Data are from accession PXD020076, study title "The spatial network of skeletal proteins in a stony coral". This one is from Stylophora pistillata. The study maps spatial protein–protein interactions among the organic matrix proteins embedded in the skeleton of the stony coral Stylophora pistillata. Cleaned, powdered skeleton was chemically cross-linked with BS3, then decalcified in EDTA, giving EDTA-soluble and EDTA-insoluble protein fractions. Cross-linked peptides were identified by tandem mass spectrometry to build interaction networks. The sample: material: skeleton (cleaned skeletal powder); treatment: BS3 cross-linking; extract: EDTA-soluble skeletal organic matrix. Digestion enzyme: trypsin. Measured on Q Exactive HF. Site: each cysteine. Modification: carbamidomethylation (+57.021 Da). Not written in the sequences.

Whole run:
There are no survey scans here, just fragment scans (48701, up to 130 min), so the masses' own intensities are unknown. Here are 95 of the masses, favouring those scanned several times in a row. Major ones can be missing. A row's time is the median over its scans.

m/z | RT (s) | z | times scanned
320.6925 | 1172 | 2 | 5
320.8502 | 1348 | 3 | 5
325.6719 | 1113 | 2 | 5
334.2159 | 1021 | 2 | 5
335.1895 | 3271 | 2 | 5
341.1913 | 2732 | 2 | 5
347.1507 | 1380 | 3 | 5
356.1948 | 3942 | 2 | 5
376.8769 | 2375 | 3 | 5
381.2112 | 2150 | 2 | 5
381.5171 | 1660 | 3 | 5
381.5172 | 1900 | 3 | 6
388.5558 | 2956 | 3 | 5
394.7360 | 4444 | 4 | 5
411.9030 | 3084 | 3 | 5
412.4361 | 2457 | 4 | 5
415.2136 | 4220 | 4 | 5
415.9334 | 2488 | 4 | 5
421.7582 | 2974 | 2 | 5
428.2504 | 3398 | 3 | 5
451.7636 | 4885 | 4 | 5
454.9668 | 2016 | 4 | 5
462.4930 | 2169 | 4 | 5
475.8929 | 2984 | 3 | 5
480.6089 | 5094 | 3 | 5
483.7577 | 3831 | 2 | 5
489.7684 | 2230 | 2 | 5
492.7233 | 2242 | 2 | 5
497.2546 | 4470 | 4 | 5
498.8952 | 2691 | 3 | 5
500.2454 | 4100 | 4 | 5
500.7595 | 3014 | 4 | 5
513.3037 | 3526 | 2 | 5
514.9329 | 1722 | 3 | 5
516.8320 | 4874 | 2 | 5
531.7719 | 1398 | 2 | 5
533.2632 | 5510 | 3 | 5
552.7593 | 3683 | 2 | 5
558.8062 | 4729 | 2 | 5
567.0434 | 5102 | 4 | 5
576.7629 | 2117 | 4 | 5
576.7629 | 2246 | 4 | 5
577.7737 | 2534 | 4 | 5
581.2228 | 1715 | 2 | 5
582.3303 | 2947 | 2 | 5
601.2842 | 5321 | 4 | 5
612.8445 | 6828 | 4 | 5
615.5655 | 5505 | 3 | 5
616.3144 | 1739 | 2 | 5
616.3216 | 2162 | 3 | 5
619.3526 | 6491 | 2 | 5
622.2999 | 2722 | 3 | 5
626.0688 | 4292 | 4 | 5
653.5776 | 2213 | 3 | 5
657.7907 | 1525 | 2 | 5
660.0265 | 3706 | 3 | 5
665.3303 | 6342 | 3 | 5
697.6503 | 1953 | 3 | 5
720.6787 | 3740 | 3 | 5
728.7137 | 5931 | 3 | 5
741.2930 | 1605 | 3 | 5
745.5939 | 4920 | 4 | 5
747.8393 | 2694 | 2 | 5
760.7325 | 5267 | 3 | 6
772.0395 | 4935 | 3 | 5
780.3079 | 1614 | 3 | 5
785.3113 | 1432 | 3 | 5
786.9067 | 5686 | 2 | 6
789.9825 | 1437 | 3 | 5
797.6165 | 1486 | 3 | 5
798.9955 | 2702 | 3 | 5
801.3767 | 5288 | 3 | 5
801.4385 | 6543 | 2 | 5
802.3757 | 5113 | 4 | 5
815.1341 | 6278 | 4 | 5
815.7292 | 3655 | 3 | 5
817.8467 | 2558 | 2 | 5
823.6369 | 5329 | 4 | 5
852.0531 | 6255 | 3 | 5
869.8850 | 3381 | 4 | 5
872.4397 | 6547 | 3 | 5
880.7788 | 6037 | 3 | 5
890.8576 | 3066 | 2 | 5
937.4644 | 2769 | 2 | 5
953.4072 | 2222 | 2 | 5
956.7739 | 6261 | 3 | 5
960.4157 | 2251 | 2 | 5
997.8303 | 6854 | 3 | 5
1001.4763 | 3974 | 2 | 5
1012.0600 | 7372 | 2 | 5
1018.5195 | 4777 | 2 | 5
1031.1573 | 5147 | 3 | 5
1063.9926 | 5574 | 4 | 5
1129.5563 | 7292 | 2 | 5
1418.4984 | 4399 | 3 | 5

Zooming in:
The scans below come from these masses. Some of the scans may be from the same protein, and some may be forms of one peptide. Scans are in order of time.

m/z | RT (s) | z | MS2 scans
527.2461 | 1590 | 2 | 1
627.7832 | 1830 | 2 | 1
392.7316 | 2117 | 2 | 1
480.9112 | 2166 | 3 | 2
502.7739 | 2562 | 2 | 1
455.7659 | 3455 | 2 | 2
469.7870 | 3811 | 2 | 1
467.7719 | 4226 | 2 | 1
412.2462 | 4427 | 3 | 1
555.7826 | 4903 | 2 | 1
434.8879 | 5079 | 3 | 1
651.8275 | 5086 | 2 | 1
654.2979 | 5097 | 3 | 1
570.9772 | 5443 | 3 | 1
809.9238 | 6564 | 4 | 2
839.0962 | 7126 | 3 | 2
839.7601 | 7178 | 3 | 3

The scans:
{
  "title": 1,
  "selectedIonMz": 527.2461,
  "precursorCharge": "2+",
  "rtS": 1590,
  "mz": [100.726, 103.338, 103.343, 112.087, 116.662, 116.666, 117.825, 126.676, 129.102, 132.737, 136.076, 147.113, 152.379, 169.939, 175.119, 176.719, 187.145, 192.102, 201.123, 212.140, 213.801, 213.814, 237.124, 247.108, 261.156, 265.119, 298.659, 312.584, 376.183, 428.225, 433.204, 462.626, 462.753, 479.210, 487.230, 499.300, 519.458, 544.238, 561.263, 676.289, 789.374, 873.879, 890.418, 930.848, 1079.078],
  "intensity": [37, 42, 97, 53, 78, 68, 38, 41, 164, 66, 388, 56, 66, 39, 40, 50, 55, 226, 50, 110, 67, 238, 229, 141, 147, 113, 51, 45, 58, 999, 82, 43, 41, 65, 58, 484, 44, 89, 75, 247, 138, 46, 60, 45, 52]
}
Candidate peptides:
#1 YTIDQGN(deam)GGK (prob. 0.99)
Source protein: Protein dachsous (ds, A0A2B4RUG8)
Matched peaks:
y1-18	129.10
immonium Y	136.08
y1	147.11
a2	237.12
b2-18	247.11
y3	261.16
b2	265.12
y4	376.18
y5	433.20
y6-17	544.24
y6	561.26
y7	676.29
y8	789.37
y9	890.42

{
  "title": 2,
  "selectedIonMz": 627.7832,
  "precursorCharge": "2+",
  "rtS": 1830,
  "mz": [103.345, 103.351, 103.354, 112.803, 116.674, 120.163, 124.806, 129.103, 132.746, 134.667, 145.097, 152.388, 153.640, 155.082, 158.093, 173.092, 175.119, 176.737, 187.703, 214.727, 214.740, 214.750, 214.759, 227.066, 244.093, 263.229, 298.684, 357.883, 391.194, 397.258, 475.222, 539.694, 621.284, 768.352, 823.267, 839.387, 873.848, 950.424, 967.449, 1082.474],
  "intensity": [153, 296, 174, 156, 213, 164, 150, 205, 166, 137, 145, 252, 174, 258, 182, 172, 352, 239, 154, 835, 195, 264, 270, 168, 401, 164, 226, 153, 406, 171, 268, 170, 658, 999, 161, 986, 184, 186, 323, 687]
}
Candidate peptides:
#1 ATDQAFTESER (prob. 0.99)
Source protein: Protein dachsous (ds, A0A2B4RUG8)
Matched peaks:
a2	145.10
b2-18	155.08
y1-17	158.09
b2	173.09
y1	175.12
int(DQ)	244.09
y3	391.19
y8-18^2	475.22
y5	621.28
y6	768.35
y7	839.39
y8-17	950.42
y8	967.45
y9	1082.47

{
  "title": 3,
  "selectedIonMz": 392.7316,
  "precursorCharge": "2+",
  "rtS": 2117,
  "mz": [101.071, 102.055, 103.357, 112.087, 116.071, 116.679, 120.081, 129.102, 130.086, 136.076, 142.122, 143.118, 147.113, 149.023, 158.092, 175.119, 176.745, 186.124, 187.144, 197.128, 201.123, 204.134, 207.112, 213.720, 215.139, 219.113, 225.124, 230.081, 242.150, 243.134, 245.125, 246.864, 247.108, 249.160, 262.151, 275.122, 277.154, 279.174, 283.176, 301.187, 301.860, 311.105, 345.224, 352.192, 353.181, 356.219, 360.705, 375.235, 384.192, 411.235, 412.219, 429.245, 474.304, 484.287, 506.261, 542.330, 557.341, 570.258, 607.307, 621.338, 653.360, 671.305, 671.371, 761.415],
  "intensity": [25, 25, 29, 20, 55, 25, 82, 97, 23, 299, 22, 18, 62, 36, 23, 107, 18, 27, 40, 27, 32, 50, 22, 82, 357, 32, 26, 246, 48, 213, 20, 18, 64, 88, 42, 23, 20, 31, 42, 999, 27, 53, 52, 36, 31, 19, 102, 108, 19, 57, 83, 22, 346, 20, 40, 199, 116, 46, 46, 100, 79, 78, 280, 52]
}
Candidate peptides:
#1 IELQPGK (prob. 0.95)
Source protein: Protein dachsous (ds, A0A2B4RUG8)
Matched peaks:
immonium Q	101.07
immonium E	102.06
y1-18	129.10
y1-17	130.09
y1	147.11
y2-18	186.12
y2	204.13
a2	215.14
b2-18	225.12
int(LQ)	242.15
b2	243.13
y3-18	283.18
y3	301.19
b3	356.22
y4-18	411.24
y4-17	412.22
y4	429.25
y5	542.33
y6-18	653.36
y6	671.37

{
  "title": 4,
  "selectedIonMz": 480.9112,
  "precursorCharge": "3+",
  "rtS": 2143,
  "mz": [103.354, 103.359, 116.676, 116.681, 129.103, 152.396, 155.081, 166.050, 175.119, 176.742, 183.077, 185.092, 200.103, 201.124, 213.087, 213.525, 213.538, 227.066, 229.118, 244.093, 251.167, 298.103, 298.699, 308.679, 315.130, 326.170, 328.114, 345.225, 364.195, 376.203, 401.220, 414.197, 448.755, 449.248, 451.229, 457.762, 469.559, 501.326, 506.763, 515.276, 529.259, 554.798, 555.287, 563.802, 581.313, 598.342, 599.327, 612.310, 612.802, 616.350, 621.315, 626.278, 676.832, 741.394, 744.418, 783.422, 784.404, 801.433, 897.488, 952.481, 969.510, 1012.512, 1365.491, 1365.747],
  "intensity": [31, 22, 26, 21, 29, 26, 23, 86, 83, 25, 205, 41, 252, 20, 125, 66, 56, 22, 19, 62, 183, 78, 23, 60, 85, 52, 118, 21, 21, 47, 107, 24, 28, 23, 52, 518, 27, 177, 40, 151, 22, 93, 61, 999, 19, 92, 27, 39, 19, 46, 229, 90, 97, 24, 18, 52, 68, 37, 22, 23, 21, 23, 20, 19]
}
Candidate peptides:
#1 AQDPDIGQN(deam)GRLR (prob. 0.75)
#2 AQDPDIGQN(deam)GRIR (prob. 0.25)
Source protein: Protein dachsous (ds, A0A2B4RUG8)
Matched peaks (top candidate):
y1	175.12
b2-17	183.08
int(DP-28)	185.09
b2	200.10
int(DI-28)	201.12
int(DP)	213.09
int(DI)	229.12
int(QD)	244.09
y4^2	251.17
b3-17	298.10
y5^2	308.68
b3	315.13
int(PDI)	326.17
int(DPD)	328.11
y6-17^2	364.20
y10^3	376.20
y7^2	401.22
int(DIGQ)	414.20
y8-17^2	449.25
y8^2	457.76
y4	501.33
y9-17^2	506.76
y9^2	515.28
y10-18^2	554.80
y10-17^2	555.29
y10^2	563.80
y5-17	599.33
y11-18^2	612.31
y11-17^2	612.80
y5	616.35
y11^2	621.32
int(PDIGQN(deam))	626.28
y12-17^2	676.83
y6	744.42
y7-17	784.40
y7	801.43
y8-17	897.49
y9-17	1012.51

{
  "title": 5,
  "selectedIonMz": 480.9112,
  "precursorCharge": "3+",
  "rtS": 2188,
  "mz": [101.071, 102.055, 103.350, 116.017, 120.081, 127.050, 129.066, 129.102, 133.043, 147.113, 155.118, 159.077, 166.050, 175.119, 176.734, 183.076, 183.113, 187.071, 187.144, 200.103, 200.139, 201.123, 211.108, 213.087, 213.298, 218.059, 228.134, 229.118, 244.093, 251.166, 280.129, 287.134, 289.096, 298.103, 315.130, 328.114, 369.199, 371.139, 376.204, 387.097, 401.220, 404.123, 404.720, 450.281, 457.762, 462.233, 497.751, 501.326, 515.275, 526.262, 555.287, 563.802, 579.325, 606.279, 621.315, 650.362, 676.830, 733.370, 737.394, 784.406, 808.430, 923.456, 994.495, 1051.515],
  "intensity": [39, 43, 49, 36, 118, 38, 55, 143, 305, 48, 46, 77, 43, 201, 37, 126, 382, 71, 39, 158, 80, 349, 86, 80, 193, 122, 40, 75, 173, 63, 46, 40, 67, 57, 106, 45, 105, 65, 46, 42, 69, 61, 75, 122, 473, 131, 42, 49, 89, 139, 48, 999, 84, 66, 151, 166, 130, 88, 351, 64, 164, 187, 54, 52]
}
Candidate peptides:
#1 AQDPDIGQN(deam)GRLR (prob. 0.95)
Source protein: Protein dachsous (ds, A0A2B4RUG8)
Matched peaks:
immonium Q	101.07
y1	175.12
b2-17	183.08
b2	200.10
y4^2	251.17
a3	287.13
b3-17	298.10
b3	315.13
int(DPD)	328.11
y10^3	376.20
y7^2	401.22
y8^2	457.76
y4	501.33
y9^2	515.28
y10-17^2	555.29
y10^2	563.80
y11^2	621.32
y12-17^2	676.83
y7-17	784.41

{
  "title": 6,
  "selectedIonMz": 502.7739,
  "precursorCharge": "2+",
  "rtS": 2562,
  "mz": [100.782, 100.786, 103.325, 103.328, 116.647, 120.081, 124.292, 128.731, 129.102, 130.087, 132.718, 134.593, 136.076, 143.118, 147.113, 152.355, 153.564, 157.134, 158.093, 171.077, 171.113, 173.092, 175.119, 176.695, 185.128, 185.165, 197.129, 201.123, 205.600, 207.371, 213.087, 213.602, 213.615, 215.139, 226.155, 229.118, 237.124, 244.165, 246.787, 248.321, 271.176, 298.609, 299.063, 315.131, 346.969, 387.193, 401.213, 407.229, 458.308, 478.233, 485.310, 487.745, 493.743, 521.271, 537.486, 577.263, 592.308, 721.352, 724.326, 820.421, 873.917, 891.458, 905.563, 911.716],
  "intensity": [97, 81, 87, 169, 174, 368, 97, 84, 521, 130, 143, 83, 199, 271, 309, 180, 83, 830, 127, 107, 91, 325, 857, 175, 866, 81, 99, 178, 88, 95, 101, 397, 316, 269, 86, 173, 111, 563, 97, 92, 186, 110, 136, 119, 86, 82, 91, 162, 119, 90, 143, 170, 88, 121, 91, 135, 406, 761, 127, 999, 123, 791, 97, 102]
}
Candidate peptides:
#1 IAVEANYPK (prob. 0.99)
Source protein: Matrix metalloproteinase-25 (Mmp25, A0A2B4SLF1)
Matched peaks:
y1-18	129.10
y1-17	130.09
immonium Y	136.08
int(AV-28)	143.12
y1	147.11
a2	157.13
int(AV)	171.11
b2	185.13
int(VE-28)	201.12
y2-18	226.16
int(VE)	229.12
y2	244.17
int(EAN)	315.13
y3	407.23
y4	521.27
y5	592.31
y6	721.35
y7	820.42
y8	891.46

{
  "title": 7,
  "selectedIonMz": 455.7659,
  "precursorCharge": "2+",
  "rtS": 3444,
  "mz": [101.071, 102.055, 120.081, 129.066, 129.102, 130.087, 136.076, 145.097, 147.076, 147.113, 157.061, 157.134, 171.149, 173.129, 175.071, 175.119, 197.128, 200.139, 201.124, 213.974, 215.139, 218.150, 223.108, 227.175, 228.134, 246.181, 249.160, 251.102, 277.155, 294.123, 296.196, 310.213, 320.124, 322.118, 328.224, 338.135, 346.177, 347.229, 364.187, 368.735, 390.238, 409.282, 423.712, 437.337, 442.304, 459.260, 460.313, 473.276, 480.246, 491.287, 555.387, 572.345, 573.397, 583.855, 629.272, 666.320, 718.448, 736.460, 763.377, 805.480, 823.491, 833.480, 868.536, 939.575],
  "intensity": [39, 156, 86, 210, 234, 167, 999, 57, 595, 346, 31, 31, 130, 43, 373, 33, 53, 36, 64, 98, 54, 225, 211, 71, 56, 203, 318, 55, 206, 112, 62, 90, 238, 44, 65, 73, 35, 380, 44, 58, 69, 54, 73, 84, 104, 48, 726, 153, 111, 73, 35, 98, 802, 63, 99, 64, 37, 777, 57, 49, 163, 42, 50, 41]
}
Candidate peptides:
#1 SSYILTVK (prob. 0.99)
Source protein: a variant or close relative of Protein dachsous (ds, A0A2B4RUG8)
Matched peaks:
y1-18	129.10
y1-17	130.09
immonium Y	136.08
a2	147.08
y1	147.11
b2-18	157.06
int(TV-28)	173.13
b2	175.07
int(LT-18)	197.13
int(TV)	201.12
int(LT)	215.14
int(SY-28)	223.11
int(IL)	227.18
y2	246.18
int(YI-28)	249.16
int(SY)	251.10
int(YI)	277.16
int(ILT-18)	310.21
b3-18	320.12
int(ILT)	328.22
b3	338.14
int(SYI-18)	346.18
y3	347.23
int(SYI)	364.19
y6^2	368.74
int(YIL)	390.24
y4-18	442.30
y4	460.31
int(YILT)	491.29
y5-18	555.39
y5	573.40
y6-18	718.45
y6	736.46
y7-18	805.48
y7	823.49

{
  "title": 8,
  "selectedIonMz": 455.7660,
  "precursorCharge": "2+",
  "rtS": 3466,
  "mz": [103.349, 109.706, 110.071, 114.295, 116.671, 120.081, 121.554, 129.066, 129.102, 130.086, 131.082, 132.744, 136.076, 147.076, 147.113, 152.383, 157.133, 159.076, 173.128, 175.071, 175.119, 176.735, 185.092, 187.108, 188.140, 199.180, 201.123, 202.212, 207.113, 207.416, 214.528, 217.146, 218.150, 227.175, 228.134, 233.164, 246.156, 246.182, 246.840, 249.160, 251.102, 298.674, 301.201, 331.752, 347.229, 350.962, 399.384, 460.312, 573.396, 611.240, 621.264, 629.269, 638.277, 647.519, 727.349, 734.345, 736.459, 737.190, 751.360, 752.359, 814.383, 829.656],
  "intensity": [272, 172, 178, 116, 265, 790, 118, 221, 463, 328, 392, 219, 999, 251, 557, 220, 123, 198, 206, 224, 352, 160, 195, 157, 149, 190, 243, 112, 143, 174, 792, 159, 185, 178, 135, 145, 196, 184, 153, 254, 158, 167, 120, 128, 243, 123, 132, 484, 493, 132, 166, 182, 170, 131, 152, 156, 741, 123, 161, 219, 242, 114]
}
Same precursor as scan 7 and at about the same time. Recurring here: scan 7's b2, y1, y2, y3, y4, y5 and y6.
Candidate peptides:
#1 SSYILTVK (prob. 0.99)
Source protein: a variant or close relative of Protein dachsous (ds, A0A2B4RUG8)
Matched peaks:
y1-18	129.10
y1-17	130.09
immonium Y	136.08
a2	147.08
y1	147.11
b2	175.07
y2	246.18
y3	347.23
y4	460.31
y5	573.40
y6	736.46

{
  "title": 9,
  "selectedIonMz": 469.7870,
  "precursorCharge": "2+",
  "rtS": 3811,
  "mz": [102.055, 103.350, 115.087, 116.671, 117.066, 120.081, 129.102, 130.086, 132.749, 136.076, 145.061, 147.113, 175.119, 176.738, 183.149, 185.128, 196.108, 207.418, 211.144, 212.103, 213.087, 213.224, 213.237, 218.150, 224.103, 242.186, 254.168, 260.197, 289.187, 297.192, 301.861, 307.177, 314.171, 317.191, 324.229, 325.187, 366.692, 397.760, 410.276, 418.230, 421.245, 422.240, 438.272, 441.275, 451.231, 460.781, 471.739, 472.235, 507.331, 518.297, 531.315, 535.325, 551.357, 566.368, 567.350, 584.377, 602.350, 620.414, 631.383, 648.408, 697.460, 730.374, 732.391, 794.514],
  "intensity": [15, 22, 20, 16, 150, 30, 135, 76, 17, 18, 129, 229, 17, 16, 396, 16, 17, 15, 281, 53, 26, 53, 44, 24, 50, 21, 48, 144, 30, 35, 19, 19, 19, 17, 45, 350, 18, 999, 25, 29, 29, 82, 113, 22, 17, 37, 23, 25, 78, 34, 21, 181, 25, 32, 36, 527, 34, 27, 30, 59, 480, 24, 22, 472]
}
Candidate peptides:
#1 GSPLNPIIK (prob. 0.95)
Source protein: Uncharacterized protein (AWC38_SpisGene21723, A0A2B4RBG8)
Matched peaks:
a2	117.07
y1-18	129.10
y1-17	130.09
b2	145.06
y1	147.11
int(PL-28)	183.15
int(PL)	211.14
int(NP)	212.10
b3-18	224.10
y2-18	242.19
y2	260.20
int(PII)	324.23
int(PLN)	325.19
y7^2	397.76
int(PLNP)	422.24
int(LNPI)	438.27
y8^2	441.28
b5-18	451.23
parent-18^2	460.78
int(PLNPI)	535.33
y5-17	567.35
y5	584.38
int(PLNPII)	648.41
y6	697.46
y7	794.51

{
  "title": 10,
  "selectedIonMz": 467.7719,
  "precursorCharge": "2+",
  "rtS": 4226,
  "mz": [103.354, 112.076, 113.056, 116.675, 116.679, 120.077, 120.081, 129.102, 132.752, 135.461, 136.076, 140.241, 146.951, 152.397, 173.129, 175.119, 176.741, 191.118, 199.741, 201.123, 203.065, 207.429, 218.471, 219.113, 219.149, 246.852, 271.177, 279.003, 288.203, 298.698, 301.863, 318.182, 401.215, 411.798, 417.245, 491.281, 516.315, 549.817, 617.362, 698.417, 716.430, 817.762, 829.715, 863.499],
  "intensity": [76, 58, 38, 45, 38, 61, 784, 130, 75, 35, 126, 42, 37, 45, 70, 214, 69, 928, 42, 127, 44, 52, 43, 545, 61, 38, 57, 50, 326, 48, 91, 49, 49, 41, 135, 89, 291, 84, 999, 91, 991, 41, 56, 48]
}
Candidate peptides:
#1 AFVTVQ(deam)IR (prob. 0.99)
Source protein: Protein dachsous (ds, A0A2B4RUG8)
Matched peaks:
immonium F	120.08
int(VT-28)	173.13
y1	175.12
a2	191.12
int(VT)	201.12
b2	219.11
y2-17	271.18
y2	288.20
b3	318.18
b4-18	401.22
y3	417.25
y4	516.32
y5	617.36
y6-18	698.42
y6	716.43
y7	863.50

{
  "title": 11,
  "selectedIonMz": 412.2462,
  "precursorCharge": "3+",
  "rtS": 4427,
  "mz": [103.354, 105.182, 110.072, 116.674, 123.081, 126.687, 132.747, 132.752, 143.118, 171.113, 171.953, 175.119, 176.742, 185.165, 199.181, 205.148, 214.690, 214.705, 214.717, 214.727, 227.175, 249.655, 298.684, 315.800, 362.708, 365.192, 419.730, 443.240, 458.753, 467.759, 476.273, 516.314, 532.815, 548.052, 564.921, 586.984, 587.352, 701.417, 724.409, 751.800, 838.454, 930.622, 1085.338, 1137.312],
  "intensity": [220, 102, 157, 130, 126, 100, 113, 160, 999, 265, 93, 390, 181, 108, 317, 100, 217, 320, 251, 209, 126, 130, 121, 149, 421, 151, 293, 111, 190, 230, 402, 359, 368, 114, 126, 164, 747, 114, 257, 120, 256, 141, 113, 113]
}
Candidate peptides:
#1 GLILNHAILDR (prob. 0.98)
Source protein: Protein dachsous (ds, A0A2B4RUG8)
Matched peaks:
immonium H	110.07
a2	143.12
b2	171.11
y1	175.12
int(LI-28)	199.18
int(LI)	227.18
y4-18^2	249.66
y6^2	362.71
int(LNH)	365.19
y7^2	419.73
y8-17^2	467.76
y8^2	476.27
y4	516.31
y9^2	532.82
y5	587.35
y6	724.41
y7	838.45

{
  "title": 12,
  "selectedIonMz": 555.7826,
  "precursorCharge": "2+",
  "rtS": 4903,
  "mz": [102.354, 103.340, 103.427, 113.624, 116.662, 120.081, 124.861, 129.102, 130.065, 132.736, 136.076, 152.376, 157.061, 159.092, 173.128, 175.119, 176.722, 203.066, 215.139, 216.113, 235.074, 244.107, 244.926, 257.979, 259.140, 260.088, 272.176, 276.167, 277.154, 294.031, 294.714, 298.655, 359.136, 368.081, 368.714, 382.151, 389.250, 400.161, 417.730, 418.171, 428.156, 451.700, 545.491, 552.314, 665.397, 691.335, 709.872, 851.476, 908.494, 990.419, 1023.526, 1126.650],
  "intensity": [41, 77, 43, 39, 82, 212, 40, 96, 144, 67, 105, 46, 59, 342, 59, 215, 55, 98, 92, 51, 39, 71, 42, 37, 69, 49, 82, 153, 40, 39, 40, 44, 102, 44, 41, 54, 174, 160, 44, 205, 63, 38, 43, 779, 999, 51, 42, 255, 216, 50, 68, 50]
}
Candidate peptides:
#1 SN(deam)GWLYITR (prob. 0.99)
Source protein: Protein dachsous (ds, A0A2B4RUG8)
Matched peaks:
immonium Y	136.08
immonium W	159.09
y1	175.12
b2	203.07
int(IT)	215.14
int(GW-28)	216.11
int(GW)	244.11
y2-17	259.14
b3	260.09
y2	276.17
int(LY)	277.15
int(N(deam)GW)	359.14
y3	389.25
y6-17^2	417.73
b4-18	428.16
y4	552.31
y5	665.40
y6	851.48
y7	908.49
y8	1023.53

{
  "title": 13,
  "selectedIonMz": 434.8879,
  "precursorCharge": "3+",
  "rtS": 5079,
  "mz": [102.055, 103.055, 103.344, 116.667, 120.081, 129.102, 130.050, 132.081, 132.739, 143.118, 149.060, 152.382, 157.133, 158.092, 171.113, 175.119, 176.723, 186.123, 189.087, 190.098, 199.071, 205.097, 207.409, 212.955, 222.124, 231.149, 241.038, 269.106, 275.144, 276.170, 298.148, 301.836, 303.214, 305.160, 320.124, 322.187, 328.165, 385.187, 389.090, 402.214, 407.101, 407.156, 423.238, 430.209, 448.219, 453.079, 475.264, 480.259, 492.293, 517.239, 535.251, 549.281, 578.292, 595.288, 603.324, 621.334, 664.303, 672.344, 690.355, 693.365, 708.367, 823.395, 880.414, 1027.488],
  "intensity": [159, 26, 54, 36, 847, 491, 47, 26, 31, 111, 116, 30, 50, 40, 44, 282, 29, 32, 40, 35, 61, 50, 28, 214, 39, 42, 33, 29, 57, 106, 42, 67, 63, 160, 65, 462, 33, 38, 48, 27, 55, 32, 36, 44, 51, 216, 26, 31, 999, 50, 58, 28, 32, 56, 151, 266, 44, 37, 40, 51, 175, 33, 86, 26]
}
Candidate peptides:
#1 FKFGN(deam)SEGLFR (prob. 0.99)
Source protein: Protein dachsous (ds, A0A2B4RUG8)
Matched peaks:
immonium E	102.06
immonium F	120.08
int(GL-28)	143.12
y1-17	158.09
int(GL)	171.11
y1	175.12
int(FG)	205.10
b2	276.17
b5^2	298.15
y2-17	305.16
int(FGN(deam))	320.12
y2	322.19
int(FGN(deam)S)	407.16
b3	423.24
int(KFGN(deam))	448.22
y4-17	475.26
b4	480.26
y4	492.29
y10^2	578.29
b5	595.29
y5-18	603.32
y5	621.33
b6-18	664.30
y6-18	690.36
y6	708.37
y7	823.40
y8	880.41
y9	1027.49

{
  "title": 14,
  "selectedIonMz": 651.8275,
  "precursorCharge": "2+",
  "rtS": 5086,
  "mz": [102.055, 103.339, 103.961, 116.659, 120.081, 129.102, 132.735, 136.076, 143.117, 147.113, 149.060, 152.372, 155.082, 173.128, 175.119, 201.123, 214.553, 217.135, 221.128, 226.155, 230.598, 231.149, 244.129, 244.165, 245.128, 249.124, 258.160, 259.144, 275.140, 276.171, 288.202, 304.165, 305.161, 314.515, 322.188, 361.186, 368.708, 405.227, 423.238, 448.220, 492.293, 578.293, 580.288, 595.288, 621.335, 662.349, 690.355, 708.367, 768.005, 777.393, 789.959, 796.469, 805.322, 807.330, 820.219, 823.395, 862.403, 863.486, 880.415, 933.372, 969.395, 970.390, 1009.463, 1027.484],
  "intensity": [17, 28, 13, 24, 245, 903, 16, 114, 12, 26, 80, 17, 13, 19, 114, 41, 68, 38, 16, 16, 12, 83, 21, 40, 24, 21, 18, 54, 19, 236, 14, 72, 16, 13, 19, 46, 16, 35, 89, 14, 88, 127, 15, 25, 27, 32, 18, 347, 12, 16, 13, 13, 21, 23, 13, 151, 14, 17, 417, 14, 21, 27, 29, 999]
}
Same neutral mass as scan 13, at another charge and at about the same time. Recurring here: that scan's y2, y4, y5, y6, y7, y8, y9 and y10^2.
Candidate peptides:
#1 FKFGN(deam)SEGLFR (prob. 0.99)
Source protein: Protein dachsous (ds, A0A2B4RUG8)
Matched peaks:
immonium E	102.06
immonium F	120.08
y1	175.12
b2-18	258.16
b2-17	259.14
b2	276.17
y2-17	305.16
y2	322.19
b3-18	405.23
b3	423.24
int(KFGN(deam))	448.22
y4	492.29
y10^2	578.29
b5	595.29
y5	621.34
y6-18	690.36
y6	708.37
y7	823.40
y8-18	862.40
y8	880.42
y9	1027.48

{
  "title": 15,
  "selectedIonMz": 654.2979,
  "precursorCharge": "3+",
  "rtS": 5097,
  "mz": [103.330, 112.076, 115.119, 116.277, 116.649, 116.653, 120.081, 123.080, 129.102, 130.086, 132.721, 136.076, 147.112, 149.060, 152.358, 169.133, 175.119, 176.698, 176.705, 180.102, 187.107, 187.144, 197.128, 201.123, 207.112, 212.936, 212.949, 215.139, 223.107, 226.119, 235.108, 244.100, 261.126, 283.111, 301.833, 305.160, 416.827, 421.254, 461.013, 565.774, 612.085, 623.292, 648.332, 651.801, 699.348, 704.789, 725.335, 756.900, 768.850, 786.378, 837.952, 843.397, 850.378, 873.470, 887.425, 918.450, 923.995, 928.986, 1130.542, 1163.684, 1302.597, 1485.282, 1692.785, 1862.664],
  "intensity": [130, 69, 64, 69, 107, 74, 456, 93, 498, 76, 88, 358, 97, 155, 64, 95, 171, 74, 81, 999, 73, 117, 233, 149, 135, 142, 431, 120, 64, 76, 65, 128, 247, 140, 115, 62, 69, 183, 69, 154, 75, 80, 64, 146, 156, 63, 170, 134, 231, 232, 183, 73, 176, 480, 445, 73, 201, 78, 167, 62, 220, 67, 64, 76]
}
Candidate peptides:
#1 LM(ox)YSFGN(deam)DKTSYDVFR isolated at M+1 (prob. 0.85)
#2 anything else (prob. 0.15)
Source protein: Protein dachsous (ds, A0A2B4RUG8)
Matched peaks:
immonium F	120.08
immonium Y	136.08
y1	175.12
b2-64	197.13
b2	261.13
y2-17	305.16
y3	421.25
y9^2	565.77
y10^2	623.29
y11^2	651.80
y5	699.35
y12^2	725.34
y13^2	768.85
y6	786.38
y14^2	850.38
y7	887.43
y9	1130.54
y11	1302.60

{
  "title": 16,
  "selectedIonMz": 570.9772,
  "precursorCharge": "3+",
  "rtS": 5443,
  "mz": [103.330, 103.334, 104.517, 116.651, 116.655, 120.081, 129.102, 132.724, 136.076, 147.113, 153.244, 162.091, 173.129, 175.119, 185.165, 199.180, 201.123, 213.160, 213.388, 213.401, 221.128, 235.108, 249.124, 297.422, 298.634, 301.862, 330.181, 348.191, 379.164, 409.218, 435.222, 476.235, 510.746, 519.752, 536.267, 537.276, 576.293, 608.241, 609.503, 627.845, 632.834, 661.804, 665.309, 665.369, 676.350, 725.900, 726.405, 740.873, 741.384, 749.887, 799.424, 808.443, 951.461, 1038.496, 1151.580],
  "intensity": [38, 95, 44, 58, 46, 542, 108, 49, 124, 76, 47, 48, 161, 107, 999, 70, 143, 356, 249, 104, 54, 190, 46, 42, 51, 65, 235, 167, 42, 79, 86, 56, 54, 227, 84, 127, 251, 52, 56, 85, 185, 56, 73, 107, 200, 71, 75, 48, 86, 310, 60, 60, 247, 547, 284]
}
Candidate peptides:
#1 LVFSILSGNDKQSFR (prob. 0.99)
Source protein: Protein dachsous (ds, A0A2B4RUG8)
Matched peaks:
immonium F	120.08
int(SI-28)	173.13
y1	175.12
a2	185.17
int(SI)	201.12
b2	213.16
int(FS)	235.11
int(FSI-18)	330.18
int(FSI)	348.19
y3	409.22
y8^2	476.24
y9-18^2	510.75
y9^2	519.75
y4	537.28
y10^2	576.29
y11^2	632.83
y5	665.37
y12^2	676.35
y13-18^2	740.87
y13^2	749.89
y14^2	799.42
y8	951.46
y9	1038.50
y10	1151.58

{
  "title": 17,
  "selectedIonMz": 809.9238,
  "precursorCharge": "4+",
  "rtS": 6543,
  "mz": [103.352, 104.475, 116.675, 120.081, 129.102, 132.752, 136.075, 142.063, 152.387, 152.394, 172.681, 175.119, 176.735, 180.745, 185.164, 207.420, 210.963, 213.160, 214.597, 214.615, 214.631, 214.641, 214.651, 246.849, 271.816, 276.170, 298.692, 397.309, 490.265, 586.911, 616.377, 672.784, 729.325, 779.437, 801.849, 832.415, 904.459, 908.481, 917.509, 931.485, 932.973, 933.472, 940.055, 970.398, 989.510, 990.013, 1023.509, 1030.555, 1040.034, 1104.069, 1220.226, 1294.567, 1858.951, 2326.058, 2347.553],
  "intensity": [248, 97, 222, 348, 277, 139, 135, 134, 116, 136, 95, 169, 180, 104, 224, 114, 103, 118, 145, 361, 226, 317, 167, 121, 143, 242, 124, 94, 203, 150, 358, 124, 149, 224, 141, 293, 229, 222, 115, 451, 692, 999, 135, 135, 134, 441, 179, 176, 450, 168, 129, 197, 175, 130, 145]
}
Candidate peptides: unidentified

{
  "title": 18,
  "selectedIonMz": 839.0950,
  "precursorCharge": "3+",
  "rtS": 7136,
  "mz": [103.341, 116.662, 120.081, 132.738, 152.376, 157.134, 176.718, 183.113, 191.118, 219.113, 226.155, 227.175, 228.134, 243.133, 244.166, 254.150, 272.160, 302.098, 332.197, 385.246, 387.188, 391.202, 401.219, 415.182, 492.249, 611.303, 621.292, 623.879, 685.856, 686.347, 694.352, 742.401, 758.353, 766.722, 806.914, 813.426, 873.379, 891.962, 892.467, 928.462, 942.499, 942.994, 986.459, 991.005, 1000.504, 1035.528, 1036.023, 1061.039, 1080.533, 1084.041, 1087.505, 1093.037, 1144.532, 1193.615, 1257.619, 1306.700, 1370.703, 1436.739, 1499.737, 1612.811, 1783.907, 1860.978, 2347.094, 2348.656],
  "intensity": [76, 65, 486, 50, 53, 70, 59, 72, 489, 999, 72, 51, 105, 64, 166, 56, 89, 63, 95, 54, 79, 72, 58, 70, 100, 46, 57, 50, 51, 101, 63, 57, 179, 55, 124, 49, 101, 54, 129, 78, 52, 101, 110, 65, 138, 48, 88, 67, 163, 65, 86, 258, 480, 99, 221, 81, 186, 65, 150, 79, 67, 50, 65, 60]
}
Candidate peptides:
#1 FALNADTGLLELLGTLDHETM(ox)PK (prob. 0.99)
Source protein: Protein dachsous (ds, A0A2B4RUG8)
Matched peaks:
immonium F	120.08
a2	191.12
b2	219.11
y2-18	226.16
int(LL)	227.18
int(LN)	228.13
int(LE)	243.13
y2	244.17
int(TGL-18)	254.15
int(TGL)	272.16
b3	332.20
int(TGLL)	385.25
int(DTGL)	387.19
y3	391.20
y4	492.25
y5	621.29
y12^2	685.86
y6-64	694.35
y6	758.35
y14^2	806.91
y7	873.38
y16^2	891.96
y17^2	942.50
y17^2 M+1	942.99
y8	986.46
y18-18^2	991.01
y19^2	1035.53
y19^2 M+1	1036.02
y10-64	1080.53
y20-17^2	1084.04
y9	1087.51
y10	1144.53
y11-64	1193.62
y11	1257.62
y12-64	1306.70
y12	1370.70
y13	1499.74
y14	1612.81

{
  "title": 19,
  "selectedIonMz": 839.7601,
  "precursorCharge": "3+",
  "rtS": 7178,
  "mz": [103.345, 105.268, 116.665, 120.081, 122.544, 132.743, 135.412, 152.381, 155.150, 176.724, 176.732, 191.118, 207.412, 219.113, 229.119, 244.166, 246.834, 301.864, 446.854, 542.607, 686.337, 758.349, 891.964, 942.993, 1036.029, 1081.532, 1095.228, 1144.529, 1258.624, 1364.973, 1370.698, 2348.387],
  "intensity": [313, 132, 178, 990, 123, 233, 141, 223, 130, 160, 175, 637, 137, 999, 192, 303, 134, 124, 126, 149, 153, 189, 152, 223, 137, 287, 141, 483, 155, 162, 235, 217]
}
Candidate peptides:
#1 FALN(deam)ADTGLLELLGTLDHETM(ox)PK isolated at M+1 (prob. 0.85)
#2 anything else (prob. 0.15)
Source protein: Protein dachsous (ds, A0A2B4RUG8)
Matched peaks:
immonium F	120.08
a2	191.12
b2	219.11
int(LN(deam))	229.12
y2	244.17
y6	758.35
y16^2	891.96
y10	1144.53
parent^2	1258.62
y12	1370.70

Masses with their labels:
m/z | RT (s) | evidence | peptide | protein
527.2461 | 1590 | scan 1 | YTIDQGN(deam)GGK | Protein dachsous (A0A2B4RUG8)
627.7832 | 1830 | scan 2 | ATDQAFTESER | Protein dachsous (A0A2B4RUG8)
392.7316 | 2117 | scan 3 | IELQPGK | Protein dachsous (A0A2B4RUG8)
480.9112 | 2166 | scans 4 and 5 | AQDPDIGQN(deam)GRLR | Protein dachsous (A0A2B4RUG8)
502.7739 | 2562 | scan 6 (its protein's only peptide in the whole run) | IAVEANYPK | Mmp25 (rests on one peptide)
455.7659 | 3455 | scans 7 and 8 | SSYILTVK | a variant or close relative of Protein dachsous (A0A2B4RUG8)
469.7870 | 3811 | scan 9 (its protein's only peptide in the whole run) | GSPLNPIIK | Uncharacterized protein (A0A2B4RBG8) (rests on one peptide)
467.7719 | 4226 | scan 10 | AFVTVQ(deam)IR | Protein dachsous (A0A2B4RUG8)
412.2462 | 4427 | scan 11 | GLILNHAILDR | Protein dachsous (A0A2B4RUG8)
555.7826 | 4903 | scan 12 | SN(deam)GWLYITR | Protein dachsous (A0A2B4RUG8)
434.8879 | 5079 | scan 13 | FKFGN(deam)SEGLFR | Protein dachsous (A0A2B4RUG8)
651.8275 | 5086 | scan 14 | FKFGN(deam)SEGLFR | Protein dachsous (A0A2B4RUG8)
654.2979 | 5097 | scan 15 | LM(ox)YSFGN(deam)DKTSYDVFR isolated at M+1 | Protein dachsous (A0A2B4RUG8)
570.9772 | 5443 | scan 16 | LVFSILSGNDKQSFR | Protein dachsous (A0A2B4RUG8)
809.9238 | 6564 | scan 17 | unlabelled | -
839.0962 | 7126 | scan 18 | FALNADTGLLELLGTLDHETM(ox)PK | Protein dachsous (A0A2B4RUG8)
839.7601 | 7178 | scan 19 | FALN(deam)ADTGLLELLGTLDHETM(ox)PK isolated at M+1 | Protein dachsous (A0A2B4RUG8)

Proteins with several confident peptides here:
- Scans 1, 2, 3, 4, 5, 7, 8, 10, 11, 12, 13, 14, 15, 16, 18 and 19: 12 peptides of Protein dachsous (ds, A0A2B4RUG8) or of its close relatives.